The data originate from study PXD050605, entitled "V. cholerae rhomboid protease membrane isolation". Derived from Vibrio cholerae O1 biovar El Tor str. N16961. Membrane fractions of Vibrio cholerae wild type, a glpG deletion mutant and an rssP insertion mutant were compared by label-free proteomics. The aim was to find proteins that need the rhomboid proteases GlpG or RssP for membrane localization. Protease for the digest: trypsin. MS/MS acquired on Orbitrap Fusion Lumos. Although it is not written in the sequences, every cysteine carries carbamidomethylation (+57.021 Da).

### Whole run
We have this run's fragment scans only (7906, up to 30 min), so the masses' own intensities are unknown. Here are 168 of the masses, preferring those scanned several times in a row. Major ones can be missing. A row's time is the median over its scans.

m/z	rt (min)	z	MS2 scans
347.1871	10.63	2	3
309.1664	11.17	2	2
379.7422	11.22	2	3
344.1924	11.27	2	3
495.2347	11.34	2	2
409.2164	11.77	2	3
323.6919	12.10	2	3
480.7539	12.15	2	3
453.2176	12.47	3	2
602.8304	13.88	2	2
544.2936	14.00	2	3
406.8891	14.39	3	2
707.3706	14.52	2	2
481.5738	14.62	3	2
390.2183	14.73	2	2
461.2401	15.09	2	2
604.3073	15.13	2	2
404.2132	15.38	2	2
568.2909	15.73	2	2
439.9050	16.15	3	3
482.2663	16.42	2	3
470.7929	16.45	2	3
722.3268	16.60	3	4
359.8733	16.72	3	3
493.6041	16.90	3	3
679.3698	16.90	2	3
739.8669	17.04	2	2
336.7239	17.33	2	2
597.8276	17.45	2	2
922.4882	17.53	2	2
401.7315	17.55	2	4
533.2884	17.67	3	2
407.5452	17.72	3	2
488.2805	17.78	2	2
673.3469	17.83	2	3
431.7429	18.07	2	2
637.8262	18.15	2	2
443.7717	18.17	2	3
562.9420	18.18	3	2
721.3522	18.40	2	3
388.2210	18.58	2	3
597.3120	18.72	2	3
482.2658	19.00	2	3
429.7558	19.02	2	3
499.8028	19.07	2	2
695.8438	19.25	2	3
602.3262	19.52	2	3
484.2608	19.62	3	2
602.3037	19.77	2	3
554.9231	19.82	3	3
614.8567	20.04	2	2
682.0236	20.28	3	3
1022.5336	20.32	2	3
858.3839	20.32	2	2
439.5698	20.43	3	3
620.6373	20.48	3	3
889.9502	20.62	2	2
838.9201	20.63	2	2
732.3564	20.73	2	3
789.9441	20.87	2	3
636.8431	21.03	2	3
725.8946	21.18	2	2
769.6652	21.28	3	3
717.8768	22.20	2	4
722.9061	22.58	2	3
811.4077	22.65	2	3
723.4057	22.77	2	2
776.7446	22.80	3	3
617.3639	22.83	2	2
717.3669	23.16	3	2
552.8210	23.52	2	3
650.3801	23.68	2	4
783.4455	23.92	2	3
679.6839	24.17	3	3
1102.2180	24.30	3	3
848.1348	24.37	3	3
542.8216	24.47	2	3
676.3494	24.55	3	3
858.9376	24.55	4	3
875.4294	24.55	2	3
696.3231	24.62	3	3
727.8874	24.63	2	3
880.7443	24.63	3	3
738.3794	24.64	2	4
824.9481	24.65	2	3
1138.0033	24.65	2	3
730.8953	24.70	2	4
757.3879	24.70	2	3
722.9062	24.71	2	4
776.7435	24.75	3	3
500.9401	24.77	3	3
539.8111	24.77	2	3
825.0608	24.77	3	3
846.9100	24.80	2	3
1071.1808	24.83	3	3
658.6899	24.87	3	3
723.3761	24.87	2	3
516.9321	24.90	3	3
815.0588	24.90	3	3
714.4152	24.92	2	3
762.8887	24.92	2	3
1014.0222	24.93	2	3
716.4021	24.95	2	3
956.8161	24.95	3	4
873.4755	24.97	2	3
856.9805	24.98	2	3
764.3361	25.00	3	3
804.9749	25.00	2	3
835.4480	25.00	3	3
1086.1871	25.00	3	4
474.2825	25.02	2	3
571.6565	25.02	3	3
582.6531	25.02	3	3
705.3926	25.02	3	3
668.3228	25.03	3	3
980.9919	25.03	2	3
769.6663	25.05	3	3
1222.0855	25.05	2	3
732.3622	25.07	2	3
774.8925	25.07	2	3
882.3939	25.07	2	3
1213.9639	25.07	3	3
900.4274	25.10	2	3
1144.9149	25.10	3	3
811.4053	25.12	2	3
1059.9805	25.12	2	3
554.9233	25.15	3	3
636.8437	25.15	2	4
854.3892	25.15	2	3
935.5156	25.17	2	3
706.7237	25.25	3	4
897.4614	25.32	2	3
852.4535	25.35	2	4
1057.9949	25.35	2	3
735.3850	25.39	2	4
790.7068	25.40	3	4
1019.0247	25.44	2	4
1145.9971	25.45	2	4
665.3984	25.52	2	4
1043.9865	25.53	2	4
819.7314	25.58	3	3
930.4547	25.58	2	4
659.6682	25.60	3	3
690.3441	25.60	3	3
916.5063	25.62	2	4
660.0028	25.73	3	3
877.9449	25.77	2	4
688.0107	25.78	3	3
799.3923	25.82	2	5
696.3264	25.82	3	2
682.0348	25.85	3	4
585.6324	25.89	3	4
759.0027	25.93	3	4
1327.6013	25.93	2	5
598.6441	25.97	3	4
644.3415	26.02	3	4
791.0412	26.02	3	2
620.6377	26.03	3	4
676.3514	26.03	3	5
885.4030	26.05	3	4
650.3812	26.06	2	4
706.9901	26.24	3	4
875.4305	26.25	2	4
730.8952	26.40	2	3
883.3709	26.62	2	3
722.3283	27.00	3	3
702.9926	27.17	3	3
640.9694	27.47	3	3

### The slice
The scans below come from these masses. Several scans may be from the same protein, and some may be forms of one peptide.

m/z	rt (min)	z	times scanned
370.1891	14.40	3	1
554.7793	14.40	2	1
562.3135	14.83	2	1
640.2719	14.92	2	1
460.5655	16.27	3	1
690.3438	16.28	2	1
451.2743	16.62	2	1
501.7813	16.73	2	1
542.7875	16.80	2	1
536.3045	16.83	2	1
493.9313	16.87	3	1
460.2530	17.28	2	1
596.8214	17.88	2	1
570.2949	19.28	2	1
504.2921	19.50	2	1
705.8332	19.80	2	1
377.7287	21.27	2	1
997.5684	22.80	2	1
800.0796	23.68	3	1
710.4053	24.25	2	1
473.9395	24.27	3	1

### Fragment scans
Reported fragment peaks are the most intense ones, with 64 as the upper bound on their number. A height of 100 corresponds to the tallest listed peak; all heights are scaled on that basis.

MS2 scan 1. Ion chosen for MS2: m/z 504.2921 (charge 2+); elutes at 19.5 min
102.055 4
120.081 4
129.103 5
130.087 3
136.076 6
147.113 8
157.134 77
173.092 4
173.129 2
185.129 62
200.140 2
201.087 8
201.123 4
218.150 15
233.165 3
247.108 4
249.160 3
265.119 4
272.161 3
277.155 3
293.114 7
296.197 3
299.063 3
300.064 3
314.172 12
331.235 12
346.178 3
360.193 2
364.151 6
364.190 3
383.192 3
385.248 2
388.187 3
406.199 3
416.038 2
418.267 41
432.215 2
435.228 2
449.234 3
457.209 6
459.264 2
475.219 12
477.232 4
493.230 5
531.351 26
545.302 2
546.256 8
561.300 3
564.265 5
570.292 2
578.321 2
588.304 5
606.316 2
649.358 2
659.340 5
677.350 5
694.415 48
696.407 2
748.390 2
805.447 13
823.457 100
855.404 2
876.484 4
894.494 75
Match: LAEYISLAK 0.99
Peak annotations:
102.055 Imm-E
129.103 y1-H2O+
130.087 y1-NH3+
136.076 Imm-Y
147.113 y1+
157.134 a2+
173.092 int(AE-CO)
185.129 b2+
200.140 y2-H2O+
201.087 int(AE)
201.123 y2-NH3+
218.150 y2+
249.160 int(YI-CO)
265.119 int(EY-CO)
272.161 int(SLA)
277.155 int(YI)
293.114 int(EY)
314.172 b3+
331.235 y3+
346.178 int(YIS-H2O)
364.151 int(AEY)
364.190 int(YIS)
385.248 int(ISLA)
388.187 int(EYI-H2O)
406.199 int(EYI)
418.267 y4+
477.232 b4+
493.230 int(EYIS)
531.351 y5+
649.358 a6+
659.340 b6-H2O+
677.350 b6+
694.415 y6+
805.447 y7-H2O+
823.457 y7+
876.484 y8-H2O+
894.494 y8+

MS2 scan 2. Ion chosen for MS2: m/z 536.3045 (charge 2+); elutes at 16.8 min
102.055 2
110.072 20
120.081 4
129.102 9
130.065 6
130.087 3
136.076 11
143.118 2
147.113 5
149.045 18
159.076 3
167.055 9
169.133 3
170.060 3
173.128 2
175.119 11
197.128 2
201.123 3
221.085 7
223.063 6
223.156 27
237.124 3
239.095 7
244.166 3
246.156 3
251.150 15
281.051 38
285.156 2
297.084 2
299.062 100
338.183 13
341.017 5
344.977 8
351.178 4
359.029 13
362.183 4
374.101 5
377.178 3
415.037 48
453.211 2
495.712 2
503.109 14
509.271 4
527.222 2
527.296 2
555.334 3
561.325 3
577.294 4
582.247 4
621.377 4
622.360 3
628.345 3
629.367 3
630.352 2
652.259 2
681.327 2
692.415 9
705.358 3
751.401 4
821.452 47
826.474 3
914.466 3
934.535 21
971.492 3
Match: HIEAYLVAR 0.90
Peak annotations:
102.055 Imm-E
110.072 Imm-H
136.076 Imm-Y
175.119 y1+
223.156 a2+
246.156 y2+
251.150 b2+
362.183 b3-H2O+
527.296 precursor-H2O++
621.377 y5+
692.415 y6+
821.452 y7+
934.535 y8+

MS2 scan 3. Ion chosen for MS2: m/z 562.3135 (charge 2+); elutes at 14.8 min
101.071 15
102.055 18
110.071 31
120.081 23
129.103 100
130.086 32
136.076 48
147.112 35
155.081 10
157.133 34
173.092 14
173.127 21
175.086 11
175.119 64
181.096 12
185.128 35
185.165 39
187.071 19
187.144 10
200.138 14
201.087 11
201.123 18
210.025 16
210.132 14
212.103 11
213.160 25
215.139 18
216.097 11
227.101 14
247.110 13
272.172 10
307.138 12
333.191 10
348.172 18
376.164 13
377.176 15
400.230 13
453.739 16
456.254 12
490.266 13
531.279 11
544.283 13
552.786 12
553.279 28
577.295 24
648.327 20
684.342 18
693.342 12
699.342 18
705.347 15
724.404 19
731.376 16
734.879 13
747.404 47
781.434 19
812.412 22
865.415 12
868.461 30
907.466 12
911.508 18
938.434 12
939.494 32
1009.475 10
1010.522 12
Match: LAASGPNLPQR 0.99
Peak annotations:
101.071 Imm-Q
157.133 a2+
175.119 y1+
185.128 b2+
400.230 y3+
724.404 b8+
781.434 y7+
868.461 y8+
939.494 y9+
1010.522 y10+

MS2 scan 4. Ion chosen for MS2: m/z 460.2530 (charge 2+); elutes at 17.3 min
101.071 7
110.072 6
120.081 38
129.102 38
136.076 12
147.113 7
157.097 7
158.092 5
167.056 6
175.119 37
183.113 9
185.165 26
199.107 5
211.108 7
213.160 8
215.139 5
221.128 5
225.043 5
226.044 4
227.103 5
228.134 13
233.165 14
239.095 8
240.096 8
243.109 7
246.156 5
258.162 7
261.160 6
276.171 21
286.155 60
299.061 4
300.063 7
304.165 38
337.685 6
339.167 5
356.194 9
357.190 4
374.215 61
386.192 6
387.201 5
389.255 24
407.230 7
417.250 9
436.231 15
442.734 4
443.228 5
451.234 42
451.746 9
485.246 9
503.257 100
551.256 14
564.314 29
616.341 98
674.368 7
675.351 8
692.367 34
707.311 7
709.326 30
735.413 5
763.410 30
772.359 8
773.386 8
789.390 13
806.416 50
Match: INQLFER 0.95
Peak annotations:
101.071 Imm-Q
120.081 Imm-F
158.092 y1-NH3+
175.119 y1+
211.108 b2-NH3+
228.134 b2+
233.165 int(LF-CO)
243.109 int(NQ)
261.160 int(LF)
304.165 y2+
337.685 y5-H2O++
339.167 b3-NH3+
356.194 b3+
451.234 y3+
564.314 y4+
616.341 b5+
674.368 y5-H2O+
675.351 y5-NH3+
692.367 y5+
789.390 y6-NH3+
806.416 y6+

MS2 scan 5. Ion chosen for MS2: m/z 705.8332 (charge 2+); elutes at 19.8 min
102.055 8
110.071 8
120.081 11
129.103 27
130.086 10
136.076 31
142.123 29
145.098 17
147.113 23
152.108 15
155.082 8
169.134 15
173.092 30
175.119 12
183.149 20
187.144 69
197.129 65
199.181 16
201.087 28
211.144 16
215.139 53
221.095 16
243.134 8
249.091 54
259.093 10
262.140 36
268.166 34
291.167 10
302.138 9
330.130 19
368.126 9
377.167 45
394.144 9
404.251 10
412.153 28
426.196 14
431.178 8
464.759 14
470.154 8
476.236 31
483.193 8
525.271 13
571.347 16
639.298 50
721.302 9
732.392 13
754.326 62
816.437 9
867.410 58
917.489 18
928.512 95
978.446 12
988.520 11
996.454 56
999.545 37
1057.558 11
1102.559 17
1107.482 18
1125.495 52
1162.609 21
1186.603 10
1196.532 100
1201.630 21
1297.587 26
Match: LTAEELDYVDDK 0.99
Peak annotations:
102.055 Imm-E
129.103 y1-H2O+
130.086 y1-NH3+
136.076 Imm-Y
145.098 int(TA-CO)
147.113 y1+
155.082 int(TA-H2O)
173.092 int(TA)
187.144 a2+
197.129 b2-H2O+
201.087 int(AE)
215.139 b2+
243.134 int(EL)
259.093 int(EE)
262.140 y2+
268.166 b3-H2O+
330.130 int(AEE)
377.167 y3+
431.178 int(TAEE)
476.236 y4+
639.298 y5+
754.326 y6+
867.410 y7+
978.446 y8-H2O+
996.454 y8+
1107.482 y9-H2O+
1125.495 y9+
1196.532 y10+
1297.587 y11+

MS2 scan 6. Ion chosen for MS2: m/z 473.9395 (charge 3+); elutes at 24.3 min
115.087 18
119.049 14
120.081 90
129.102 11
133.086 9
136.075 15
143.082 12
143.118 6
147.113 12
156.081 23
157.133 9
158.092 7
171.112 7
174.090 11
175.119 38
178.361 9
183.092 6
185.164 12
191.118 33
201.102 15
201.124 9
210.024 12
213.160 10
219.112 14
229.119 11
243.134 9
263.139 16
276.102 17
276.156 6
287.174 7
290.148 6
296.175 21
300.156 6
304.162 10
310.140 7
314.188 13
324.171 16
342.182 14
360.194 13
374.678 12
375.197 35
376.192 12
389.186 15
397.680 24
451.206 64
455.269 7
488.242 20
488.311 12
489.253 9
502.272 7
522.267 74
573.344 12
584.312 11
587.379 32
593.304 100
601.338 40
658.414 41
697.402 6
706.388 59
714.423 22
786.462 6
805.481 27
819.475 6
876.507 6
Match: LVM(ox)QLLLAFAER 0.99
Peak annotations:
120.081 Imm-F
158.092 y1-NH3+
175.119 y1+
185.164 a2+
191.118 int(AF-CO)
213.160 b2+
219.112 int(AF)
276.102 int(M(ox)Q)
304.162 y2+
342.182 b3-H2O+
360.194 b3+
375.197 y3+
389.186 int(M(ox)QL)
502.272 int(M(ox)QLL)
522.267 y4+
584.312 b5-NH3+
593.304 y5+
601.338 b5+
697.402 b6-NH3+
706.388 y6+
714.423 b6+
819.475 y7+
Apparently also in the isolation window: AAFAVLVEK, 2+, precursor 474.28. Ions: b2+ 143.082, y1+ 147.113, y2+ 276.156, b3+ 290.148, y4+ 488.311, b6+ 573.344, y5+ 587.379, y6+ 658.414, y7+ 805.481

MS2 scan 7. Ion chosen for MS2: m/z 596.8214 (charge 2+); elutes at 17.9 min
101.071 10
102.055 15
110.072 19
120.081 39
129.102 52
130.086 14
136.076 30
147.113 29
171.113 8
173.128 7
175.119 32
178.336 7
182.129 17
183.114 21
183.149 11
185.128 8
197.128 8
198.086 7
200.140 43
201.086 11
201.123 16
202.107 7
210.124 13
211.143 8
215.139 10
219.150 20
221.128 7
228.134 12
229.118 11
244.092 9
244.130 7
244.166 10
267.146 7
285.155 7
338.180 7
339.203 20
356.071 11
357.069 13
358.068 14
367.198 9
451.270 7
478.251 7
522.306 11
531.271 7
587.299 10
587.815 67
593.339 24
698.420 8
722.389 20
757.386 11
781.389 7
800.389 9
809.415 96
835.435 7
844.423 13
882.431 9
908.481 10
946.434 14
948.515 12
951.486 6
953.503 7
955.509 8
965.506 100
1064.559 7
Match: QVGVSEAALYR 0.99
Peak annotations:
101.071 a1+
102.055 Imm-E
136.076 Imm-Y
175.119 y1+
185.128 int(AL)
200.140 a2+
201.086 int(EA)
210.124 b2-H2O+
228.134 b2+
244.130 int(GVS)
267.146 b3-H2O+
285.155 b3+
338.180 y2+
367.198 b4-NH3+
451.270 y3+
522.306 y4+
587.815 precursor-H2O++
593.339 y5+
722.389 y6+
809.415 y7+
908.481 y8+
965.506 y9+
1064.559 y10+

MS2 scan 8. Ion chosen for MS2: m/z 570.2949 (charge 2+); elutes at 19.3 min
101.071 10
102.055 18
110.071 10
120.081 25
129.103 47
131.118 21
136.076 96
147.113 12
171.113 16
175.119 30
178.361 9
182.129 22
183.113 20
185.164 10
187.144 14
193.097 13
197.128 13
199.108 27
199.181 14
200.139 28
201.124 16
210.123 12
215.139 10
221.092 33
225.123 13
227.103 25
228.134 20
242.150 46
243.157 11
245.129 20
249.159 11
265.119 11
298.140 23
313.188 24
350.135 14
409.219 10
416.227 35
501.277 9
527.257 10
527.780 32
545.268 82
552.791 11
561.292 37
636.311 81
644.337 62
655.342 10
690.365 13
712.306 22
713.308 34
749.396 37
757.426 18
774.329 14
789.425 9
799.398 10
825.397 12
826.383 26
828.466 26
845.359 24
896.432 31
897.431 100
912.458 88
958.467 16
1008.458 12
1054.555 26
Match: QVYLGEQFR 0.99
Peak annotations:
101.071 a1+
102.055 Imm-E
120.081 Imm-F
136.076 Imm-Y
175.119 y1+
200.139 a2+
210.123 b2-H2O+
228.134 b2+
561.292 precursor-H2O++
636.311 y5+
749.396 y6+
912.458 y7+
Apparently also in the isolation window: LQALGMDAYR, 2+, precursor 569.29. Ions: b2+ 242.150, b3+ 313.188, y3+ 409.219, y6+ 712.306, y7+ 825.397, y8+ 896.432

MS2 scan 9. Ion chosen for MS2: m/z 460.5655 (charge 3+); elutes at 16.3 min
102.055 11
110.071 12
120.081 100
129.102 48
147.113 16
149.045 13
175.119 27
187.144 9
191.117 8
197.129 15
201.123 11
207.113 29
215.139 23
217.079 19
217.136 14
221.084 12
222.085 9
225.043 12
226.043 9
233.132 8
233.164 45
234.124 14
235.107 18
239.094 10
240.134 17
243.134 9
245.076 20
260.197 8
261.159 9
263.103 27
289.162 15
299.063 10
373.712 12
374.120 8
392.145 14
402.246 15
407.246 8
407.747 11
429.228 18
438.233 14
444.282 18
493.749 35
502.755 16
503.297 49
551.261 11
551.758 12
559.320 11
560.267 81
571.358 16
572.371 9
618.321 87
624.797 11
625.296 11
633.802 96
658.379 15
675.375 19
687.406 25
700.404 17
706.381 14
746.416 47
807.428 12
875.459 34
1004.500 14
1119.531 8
Match: IFDEEKDTLNR 0.99
Peak annotations:
102.055 Imm-E
120.081 Imm-F
175.119 y1+
187.144 int(TL-CO)
197.129 int(TL-H2O)
215.139 int(TL)
233.164 a2+
235.107 int(FD-CO)
245.076 int(DE)
261.159 b2+
263.103 int(FD)
289.162 y2+
373.712 y6++
374.120 int(DEE)
392.145 int(FDE)
402.246 y3+
429.228 y7-H2O++
438.233 y7++
493.749 y8-H2O++
502.755 y8++
503.297 y4+
551.261 y9-H2O++
551.758 y9-NH3++
560.267 y9++
618.321 y5+
624.797 y10-H2O++
625.296 y10-H2O++ isotope
633.802 y10++
746.416 y6+
875.459 y7+
1004.500 y8+
1119.531 y9+

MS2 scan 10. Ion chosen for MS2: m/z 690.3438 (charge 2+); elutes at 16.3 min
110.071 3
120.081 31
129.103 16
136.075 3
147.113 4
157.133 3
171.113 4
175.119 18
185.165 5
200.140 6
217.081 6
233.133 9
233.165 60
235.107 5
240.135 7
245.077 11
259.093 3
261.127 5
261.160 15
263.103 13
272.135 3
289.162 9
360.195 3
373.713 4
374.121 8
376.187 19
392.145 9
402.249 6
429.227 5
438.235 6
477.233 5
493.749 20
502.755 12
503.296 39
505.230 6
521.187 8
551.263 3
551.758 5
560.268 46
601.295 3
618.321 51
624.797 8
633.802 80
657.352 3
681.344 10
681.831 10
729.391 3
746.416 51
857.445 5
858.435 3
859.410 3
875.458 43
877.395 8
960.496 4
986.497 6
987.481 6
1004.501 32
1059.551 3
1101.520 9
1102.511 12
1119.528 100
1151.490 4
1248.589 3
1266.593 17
The same neutral mass as scan 9, at another charge and at about the same time. Shared peaks include scan 9's y6++, y7+, y7++, y8+, y8++, y9+, y9++ and y10++.
Match: IFDEEKDTLNR 0.99
Peak annotations:
120.081 Imm-F
175.119 y1+
217.081 int(DT)
233.165 a2+
235.107 int(FD-CO)
245.077 int(DE)
259.093 int(EE)
261.160 b2+
263.103 int(FD)
272.135 y2-NH3+
289.162 y2+
373.713 y6++
374.121 int(DEE)
376.187 b3+
392.145 int(FDE)
402.249 y3+
429.227 y7-H2O++
438.235 y7++
477.233 a4+
493.749 y8-H2O++
502.755 y8++
503.296 y4+
505.230 b4+
521.187 int(FDEE)
551.263 y9-H2O++
551.758 y9-NH3++
560.268 y9++
601.295 y5-NH3+
618.321 y5+
624.797 y10-H2O++
633.802 y10++
681.344 precursor-H2O++
681.831 precursor-NH3++
729.391 y6-NH3+
746.416 y6+
857.445 y7-H2O+
858.435 y7-NH3+
875.458 y7+
877.395 b7+
986.497 y8-H2O+
987.481 y8-NH3+
1004.501 y8+
1101.520 y9-H2O+
1102.511 y9-NH3+
1119.528 y9+
1248.589 y10-H2O+
1266.593 y10+

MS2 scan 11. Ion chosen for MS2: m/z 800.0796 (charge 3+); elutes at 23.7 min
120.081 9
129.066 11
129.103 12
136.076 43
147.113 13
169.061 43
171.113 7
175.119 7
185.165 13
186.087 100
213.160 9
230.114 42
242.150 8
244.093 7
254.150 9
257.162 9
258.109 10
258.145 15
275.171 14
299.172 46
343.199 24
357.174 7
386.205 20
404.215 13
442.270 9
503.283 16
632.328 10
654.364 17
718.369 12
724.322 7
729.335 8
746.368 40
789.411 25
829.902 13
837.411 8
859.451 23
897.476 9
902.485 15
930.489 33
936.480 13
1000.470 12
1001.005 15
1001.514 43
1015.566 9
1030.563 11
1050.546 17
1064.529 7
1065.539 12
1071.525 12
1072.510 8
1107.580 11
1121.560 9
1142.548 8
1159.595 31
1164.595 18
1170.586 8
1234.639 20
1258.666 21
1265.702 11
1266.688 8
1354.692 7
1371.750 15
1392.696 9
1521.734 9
Match: GQLVASAIHEDLYAAINEVEQK 0.99
Peak annotations:
129.103 y1-H2O+
136.076 Imm-Y
147.113 y1+
169.061 b2-NH3+
171.113 int(VA)
185.165 int(LV-CO)
186.087 b2+
213.160 int(LV)
242.150 int(QL)
244.093 int(NE)
257.162 y2-H2O+
258.109 int(EQ)
258.145 y2-NH3+
275.171 y2+
299.172 b3+
357.174 int(INE)
386.205 y3-H2O+
404.215 y3+
503.283 y4+
632.328 y5+
729.335 y6-NH3+
746.368 y6+
829.902 y14++
859.451 y7+
930.489 y8+
1001.005 y18++
1001.514 y9+
1050.546 y19++
1121.560 b11+
1164.595 y10+
1234.639 b12+
1392.696 y12+
1521.734 y13+
Apparently also in the isolation window: TQLVEQIAANADISK, 2+, precursor 800.93. Ions: b2+ 230.114, b3+ 343.199, b4+ 442.270, y7+ 718.369, y8+ 789.411, y11+ 1159.595, y12+ 1258.666, y13+ 1371.750

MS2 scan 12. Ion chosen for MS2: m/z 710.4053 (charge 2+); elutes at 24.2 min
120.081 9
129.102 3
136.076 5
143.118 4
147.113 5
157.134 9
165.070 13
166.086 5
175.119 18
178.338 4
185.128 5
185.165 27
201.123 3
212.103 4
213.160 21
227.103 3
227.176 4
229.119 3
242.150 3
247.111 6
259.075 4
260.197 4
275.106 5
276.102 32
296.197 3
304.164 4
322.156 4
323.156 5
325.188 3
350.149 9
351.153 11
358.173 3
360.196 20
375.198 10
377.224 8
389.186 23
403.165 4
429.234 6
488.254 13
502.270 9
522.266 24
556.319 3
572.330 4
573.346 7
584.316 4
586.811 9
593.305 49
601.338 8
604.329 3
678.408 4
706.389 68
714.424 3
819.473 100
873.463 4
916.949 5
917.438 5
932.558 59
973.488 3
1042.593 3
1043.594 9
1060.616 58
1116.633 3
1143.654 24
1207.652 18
The same neutral mass as scan 6, at another charge and at about the same time. Shared peaks include that scan's b6+, y1+, y2+, y3+, y4+, y5+, y6+ and y7+.
Match: LVM(ox)QLLLAFAER 0.99
Peak annotations:
120.081 Imm-F
157.134 int(LA-CO)
175.119 y1+
185.128 int(LA)
185.165 a2+
213.160 b2+
227.176 int(LL)
242.150 int(QL)
247.111 int(VM(ox))
276.102 int(M(ox)Q)
296.197 b3-CH4SO+
304.164 y2+
358.173 y3-NH3+
360.196 b3+
375.198 y3+
389.186 int(M(ox)QL)
488.254 b4+
502.270 int(M(ox)QLL)
522.266 y4+
572.330 y10-CH4SO++
573.346 a5+
584.316 b5-NH3+
593.305 y5+
601.338 b5+
604.329 y10++
678.408 precursor-CH4SO++
706.389 y6+
714.424 b6+
819.473 y7+
932.558 y8+
1043.594 y9-NH3+
1060.616 y9+
1143.654 y10-CH4SO+
1207.652 y10+

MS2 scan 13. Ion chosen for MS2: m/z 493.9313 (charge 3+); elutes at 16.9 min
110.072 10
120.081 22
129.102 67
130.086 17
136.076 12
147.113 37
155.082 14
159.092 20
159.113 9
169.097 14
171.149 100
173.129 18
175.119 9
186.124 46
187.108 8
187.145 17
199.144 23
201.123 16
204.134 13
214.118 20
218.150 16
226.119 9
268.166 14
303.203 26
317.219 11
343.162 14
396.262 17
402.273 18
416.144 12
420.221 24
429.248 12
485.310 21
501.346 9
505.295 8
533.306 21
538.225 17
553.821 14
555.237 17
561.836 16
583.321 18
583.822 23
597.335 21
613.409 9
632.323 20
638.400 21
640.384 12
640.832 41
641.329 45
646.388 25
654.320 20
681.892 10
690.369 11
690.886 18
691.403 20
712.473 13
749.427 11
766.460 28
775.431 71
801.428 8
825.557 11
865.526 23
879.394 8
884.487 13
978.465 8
Match: unidentified
A peptide near this m/z would explain some peaks: VVDGNEVQHVVGVK, 3+, precursor 493.60. Ions: y1+ 147.113, b2+ 199.144, y3+ 303.203, y4+ 402.273, y6+ 638.400, y7+ 766.460, y8+ 865.526, b9+ 978.465

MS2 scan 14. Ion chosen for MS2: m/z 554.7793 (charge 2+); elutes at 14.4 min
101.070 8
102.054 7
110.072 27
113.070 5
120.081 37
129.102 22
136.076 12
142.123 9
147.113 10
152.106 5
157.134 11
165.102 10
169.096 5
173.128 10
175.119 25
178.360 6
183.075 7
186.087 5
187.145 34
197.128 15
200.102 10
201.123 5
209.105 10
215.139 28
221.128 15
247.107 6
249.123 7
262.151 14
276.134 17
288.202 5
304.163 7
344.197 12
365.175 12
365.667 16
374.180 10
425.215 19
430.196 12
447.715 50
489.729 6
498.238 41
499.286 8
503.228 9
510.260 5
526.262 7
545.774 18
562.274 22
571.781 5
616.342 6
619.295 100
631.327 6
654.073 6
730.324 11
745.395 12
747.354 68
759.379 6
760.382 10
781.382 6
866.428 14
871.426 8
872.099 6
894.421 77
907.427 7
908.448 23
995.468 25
Match: LTFQGHYSR 0.99
Peak annotations:
101.070 Imm-Q
110.072 Imm-H
120.081 Imm-F
136.076 Imm-Y
175.119 y1+
186.087 int(QG)
187.145 a2+
197.128 b2-H2O+
215.139 b2+
221.128 int(TF-CO)
249.123 int(TF)
262.151 y2+
276.134 int(FQ)
344.197 b3-H2O+
365.175 y6-H2O++
365.667 y6-NH3++
374.180 y6++
425.215 y3+
447.715 y7++
489.729 y8-NH3++
498.238 y8++
545.774 precursor-H2O++
562.274 y4+
619.295 y5+
730.324 y6-NH3+
747.354 y6+
894.421 y7+
995.468 y8+

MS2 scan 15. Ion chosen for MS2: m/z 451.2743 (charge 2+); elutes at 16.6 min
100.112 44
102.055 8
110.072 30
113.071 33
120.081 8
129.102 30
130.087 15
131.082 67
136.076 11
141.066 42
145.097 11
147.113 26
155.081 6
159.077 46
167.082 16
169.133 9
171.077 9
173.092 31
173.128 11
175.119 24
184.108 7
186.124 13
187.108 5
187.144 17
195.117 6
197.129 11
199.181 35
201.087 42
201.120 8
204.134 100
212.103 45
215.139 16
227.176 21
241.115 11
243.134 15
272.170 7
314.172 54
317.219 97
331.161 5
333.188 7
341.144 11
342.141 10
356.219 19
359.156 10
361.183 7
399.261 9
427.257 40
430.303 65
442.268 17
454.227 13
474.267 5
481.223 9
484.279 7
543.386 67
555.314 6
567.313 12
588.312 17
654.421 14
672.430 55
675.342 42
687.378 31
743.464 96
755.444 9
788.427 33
Match: GTAEIIIGK 0.90
Peak annotations:
102.055 Imm-E
129.102 y1-H2O+
130.087 y1-NH3+
131.082 a2+
141.066 b2-H2O+
145.097 int(TA-CO)
147.113 y1+
155.081 int(TA-H2O)
159.077 b2+
173.092 int(TA)
186.124 y2-H2O+
187.108 y2-NH3+
199.181 int(II-CO)
201.087 int(AE)
204.134 y2+
212.103 b3-H2O+
215.139 int(EI-CO)
227.176 int(II)
243.134 int(EI)
314.172 int(AEI)
317.219 y3+
331.161 a4+
341.144 b4-H2O+
356.219 int(EII)
359.156 b4+
427.257 int(AEII)
430.303 y4+
442.268 precursor-H2O++
454.227 b5-H2O+
543.386 y5+
567.313 b6-H2O+
654.421 y6-H2O+
672.430 y6+
743.464 y7+

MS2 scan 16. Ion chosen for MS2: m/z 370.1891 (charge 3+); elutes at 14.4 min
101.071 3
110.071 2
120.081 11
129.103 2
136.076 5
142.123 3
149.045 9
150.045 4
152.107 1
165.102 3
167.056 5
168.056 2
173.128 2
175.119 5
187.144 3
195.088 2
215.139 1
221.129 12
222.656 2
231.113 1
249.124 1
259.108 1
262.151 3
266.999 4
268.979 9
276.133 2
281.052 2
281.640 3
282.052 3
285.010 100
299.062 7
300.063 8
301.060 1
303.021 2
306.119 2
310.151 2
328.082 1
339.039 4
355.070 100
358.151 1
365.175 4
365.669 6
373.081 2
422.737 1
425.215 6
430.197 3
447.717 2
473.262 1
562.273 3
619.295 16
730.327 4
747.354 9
Same neutral mass as scan 14, in a different charge state and at about the same time. Shared peaks include that scan's b2+, y1+, y2+, y3+, y4+, y5+, y6+ and y7++.
Match: LTFQGHYSR 0.99
Peak annotations:
101.071 Imm-Q
110.071 Imm-H
120.081 Imm-F
136.076 Imm-Y
175.119 y1+
187.144 a2+
215.139 b2+
262.151 y2+
281.640 y4++
310.151 y5++
358.151 int(GHY)
365.175 y6-H2O++
365.669 y6-NH3++
425.215 y3+
447.717 y7++
562.273 y4+
619.295 y5+
730.327 y6-NH3+
747.354 y6+

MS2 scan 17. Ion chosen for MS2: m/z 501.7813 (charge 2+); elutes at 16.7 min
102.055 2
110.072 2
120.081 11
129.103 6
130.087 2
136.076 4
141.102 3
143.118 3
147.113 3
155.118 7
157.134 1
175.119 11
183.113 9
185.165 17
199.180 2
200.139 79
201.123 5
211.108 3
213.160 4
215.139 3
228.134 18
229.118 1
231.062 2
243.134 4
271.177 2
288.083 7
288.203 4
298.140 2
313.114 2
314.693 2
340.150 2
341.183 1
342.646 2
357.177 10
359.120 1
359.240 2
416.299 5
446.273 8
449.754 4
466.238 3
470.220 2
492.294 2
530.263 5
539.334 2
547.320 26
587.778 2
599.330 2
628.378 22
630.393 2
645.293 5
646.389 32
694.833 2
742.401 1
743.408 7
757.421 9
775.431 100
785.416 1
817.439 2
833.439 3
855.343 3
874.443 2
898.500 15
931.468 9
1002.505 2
Match: NIEVTSAIR 0.99
Peak annotations:
102.055 Imm-E
175.119 y1+
183.113 int(VT-H2O)
200.139 a2+
201.123 int(VT)
211.108 b2-NH3+
215.139 int(IE-CO)
228.134 b2+
229.118 int(EV)
243.134 int(IE)
271.177 y2-NH3+
288.203 y2+
314.693 y6-H2O++
340.150 b3-NH3+
357.177 b3+
359.240 y3+
446.273 y4+
547.320 y5+
628.378 y6-H2O+
646.389 y6+
757.421 y7-H2O+
775.431 y7+

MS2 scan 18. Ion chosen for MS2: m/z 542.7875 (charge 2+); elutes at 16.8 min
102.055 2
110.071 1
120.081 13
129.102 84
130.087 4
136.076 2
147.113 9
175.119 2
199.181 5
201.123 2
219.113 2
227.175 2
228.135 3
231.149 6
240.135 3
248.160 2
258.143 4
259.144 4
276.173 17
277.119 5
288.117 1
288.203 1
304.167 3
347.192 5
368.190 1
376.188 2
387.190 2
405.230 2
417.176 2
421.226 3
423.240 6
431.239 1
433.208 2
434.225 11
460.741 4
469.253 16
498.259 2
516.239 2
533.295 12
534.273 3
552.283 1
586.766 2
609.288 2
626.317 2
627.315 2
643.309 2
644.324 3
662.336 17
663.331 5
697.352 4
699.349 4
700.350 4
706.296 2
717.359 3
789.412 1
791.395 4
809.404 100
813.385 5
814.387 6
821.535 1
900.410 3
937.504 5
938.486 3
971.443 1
Match: FKFEVSAEK 0.99
Peak annotations:
102.055 Imm-E
120.081 Imm-F
129.102 y1-H2O+
130.087 y1-NH3+
147.113 y1+
258.143 y2-H2O+
259.144 b2-NH3+
276.173 b2+
277.119 int(FE)
347.192 y3+
376.188 int(FEV)
387.190 int(EVSA)
405.230 b3-H2O+
423.240 b3+
434.225 y4+
460.741 y8-NH3++
469.253 y8++
533.295 y5+
534.273 precursor-NH3++
552.283 b4+
644.324 y6-H2O+
662.336 y6+
937.504 y8+
Apparently also in the isolation window: ANERIDNIAQSYTK, 3+, precursor 541.61. Ions: y2+ 248.160, y4+ 498.259, y5+ 626.317, y6+ 697.352, b7+ 813.385

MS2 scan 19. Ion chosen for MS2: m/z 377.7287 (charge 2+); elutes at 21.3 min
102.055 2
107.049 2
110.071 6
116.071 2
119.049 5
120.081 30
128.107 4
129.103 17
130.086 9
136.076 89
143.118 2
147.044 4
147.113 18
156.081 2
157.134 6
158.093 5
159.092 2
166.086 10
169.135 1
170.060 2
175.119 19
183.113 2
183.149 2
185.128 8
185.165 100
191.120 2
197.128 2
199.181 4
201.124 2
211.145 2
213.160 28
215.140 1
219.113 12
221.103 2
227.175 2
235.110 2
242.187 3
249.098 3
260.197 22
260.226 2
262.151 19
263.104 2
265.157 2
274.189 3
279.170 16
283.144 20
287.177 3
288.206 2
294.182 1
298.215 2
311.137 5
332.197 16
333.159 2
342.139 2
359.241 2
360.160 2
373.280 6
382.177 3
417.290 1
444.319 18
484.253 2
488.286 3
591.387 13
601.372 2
Match: none found

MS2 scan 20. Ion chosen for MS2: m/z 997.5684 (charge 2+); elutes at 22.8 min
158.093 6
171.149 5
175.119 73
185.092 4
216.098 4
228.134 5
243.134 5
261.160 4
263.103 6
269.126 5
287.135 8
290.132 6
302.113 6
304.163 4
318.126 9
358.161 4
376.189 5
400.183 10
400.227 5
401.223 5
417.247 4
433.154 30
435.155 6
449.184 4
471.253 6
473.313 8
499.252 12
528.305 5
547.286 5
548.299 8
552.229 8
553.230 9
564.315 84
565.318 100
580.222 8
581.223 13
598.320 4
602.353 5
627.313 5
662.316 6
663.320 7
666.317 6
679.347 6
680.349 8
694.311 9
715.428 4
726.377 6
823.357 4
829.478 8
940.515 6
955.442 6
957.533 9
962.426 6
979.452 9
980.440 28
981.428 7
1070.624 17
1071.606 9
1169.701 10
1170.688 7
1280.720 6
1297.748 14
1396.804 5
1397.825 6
Match: VVPSSQVQVIQNLEGGLVK 0.99
Peak annotations:
171.149 a2+
473.313 y5+
598.320 b6+
602.353 y6+
680.349 b7-NH3+
715.428 y7+
829.478 y8+
940.515 y9-NH3+
957.533 y9+
1070.624 y10+
1169.701 y11+
1280.720 y12-NH3+
1297.748 y12+
1396.804 y13+

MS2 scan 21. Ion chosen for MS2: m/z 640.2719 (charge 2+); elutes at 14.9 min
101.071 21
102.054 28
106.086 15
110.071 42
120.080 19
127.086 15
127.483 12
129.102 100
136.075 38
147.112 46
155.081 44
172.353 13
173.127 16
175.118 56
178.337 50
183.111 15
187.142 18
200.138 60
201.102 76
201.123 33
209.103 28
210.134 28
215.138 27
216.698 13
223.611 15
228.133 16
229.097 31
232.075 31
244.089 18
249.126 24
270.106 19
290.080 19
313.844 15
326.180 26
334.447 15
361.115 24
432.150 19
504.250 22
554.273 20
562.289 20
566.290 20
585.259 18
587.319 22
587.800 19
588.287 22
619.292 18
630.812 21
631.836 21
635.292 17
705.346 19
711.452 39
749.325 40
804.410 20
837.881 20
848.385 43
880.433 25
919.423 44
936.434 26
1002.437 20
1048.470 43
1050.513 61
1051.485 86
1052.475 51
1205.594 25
Match: ACEAVDECIGR 0.99
Peak annotations:
102.054 Imm-E
175.118 y1+
232.075 b2+
361.115 b3+
432.150 b4+
749.325 y6+
848.385 y7+
919.423 y8+
1048.470 y9+

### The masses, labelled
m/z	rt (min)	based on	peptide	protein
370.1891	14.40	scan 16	LTFQGHYSR	Replicative DNA helicase (Q9KUY7)
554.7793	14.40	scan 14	LTFQGHYSR	Replicative DNA helicase (Q9KUY7)
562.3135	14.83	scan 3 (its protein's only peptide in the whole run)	LAASGPNLPQR	plsB (rests on one peptide)
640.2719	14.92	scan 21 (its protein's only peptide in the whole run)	ACEAVDECIGR	gpmI (rests on one peptide)
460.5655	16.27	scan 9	IFDEEKDTLNR	slmA
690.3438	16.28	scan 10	IFDEEKDTLNR	slmA
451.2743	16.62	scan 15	GTAEIIIGK	Replicative DNA helicase (Q9KUY7)
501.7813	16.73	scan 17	NIEVTSAIR	Sigma-54 modulation protein, putative (Q9KU23)
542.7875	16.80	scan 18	FKFEVSAEK	Uncharacterized protein (Q9KL30)
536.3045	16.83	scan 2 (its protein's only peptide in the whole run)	HIEAYLVAR	Minor tail protein (Q9KM18) (rests on one peptide)
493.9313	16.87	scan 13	unknown	-
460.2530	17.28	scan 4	INQLFER	slmA
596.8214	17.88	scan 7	QVGVSEAALYR	slmA
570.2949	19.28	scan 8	QVYLGEQFR	Lipopolysaccharide export system ATP-binding protein LptB (H9L4Q7)
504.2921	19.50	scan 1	LAEYISLAK	Uncharacterized protein (Q9KL30)
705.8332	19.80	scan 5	LTAEELDYVDDK	Membrane fusion protein (MFP) family protein (Q9KKM3)
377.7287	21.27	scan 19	unknown	-
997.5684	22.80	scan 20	VVPSSQVQVIQNLEGGLVK	Membrane fusion protein (MFP) family protein (Q9KKM3)
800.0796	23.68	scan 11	GQLVASAIHEDLYAAINEVEQK	Sigma-54 modulation protein, putative (Q9KU23)
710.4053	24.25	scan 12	LVM(ox)QLLLAFAER	slmA
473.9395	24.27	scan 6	LVM(ox)QLLLAFAER	slmA

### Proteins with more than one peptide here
- Scans 1 and 18: 2 peptides of Uncharacterized protein (VC_A0919, Q9KL30). These scans cover residues 48-56 and 80-88 of its 100 residues.
- Scans 4, 6, 7, 9, 10 and 12: 4 peptides of Nucleoid occlusion factor SlmA (slmA, Q9KVD2). These scans cover residues 38-48, 75-85, 88-99 and 123-129 of its 196 residues.
- Scans 5 and 20: 2 peptides of Membrane fusion protein (MFP) family protein (VC_A1080, Q9KKM3). These scans cover residues 27-38 and 83-101 of its 481 residues.
- Scans 11 and 17: 2 peptides of Sigma-54 modulation protein, putative (VC_0706, Q9KU23). These scans cover residues 9-17 and 60-81 of its 108 residues.
- Scans 14, 15 and 16: 2 peptides of Replicative DNA helicase (VC_0371, Q9KUY7). These scans cover residues 429-437 and 448-456 of its 468 residues.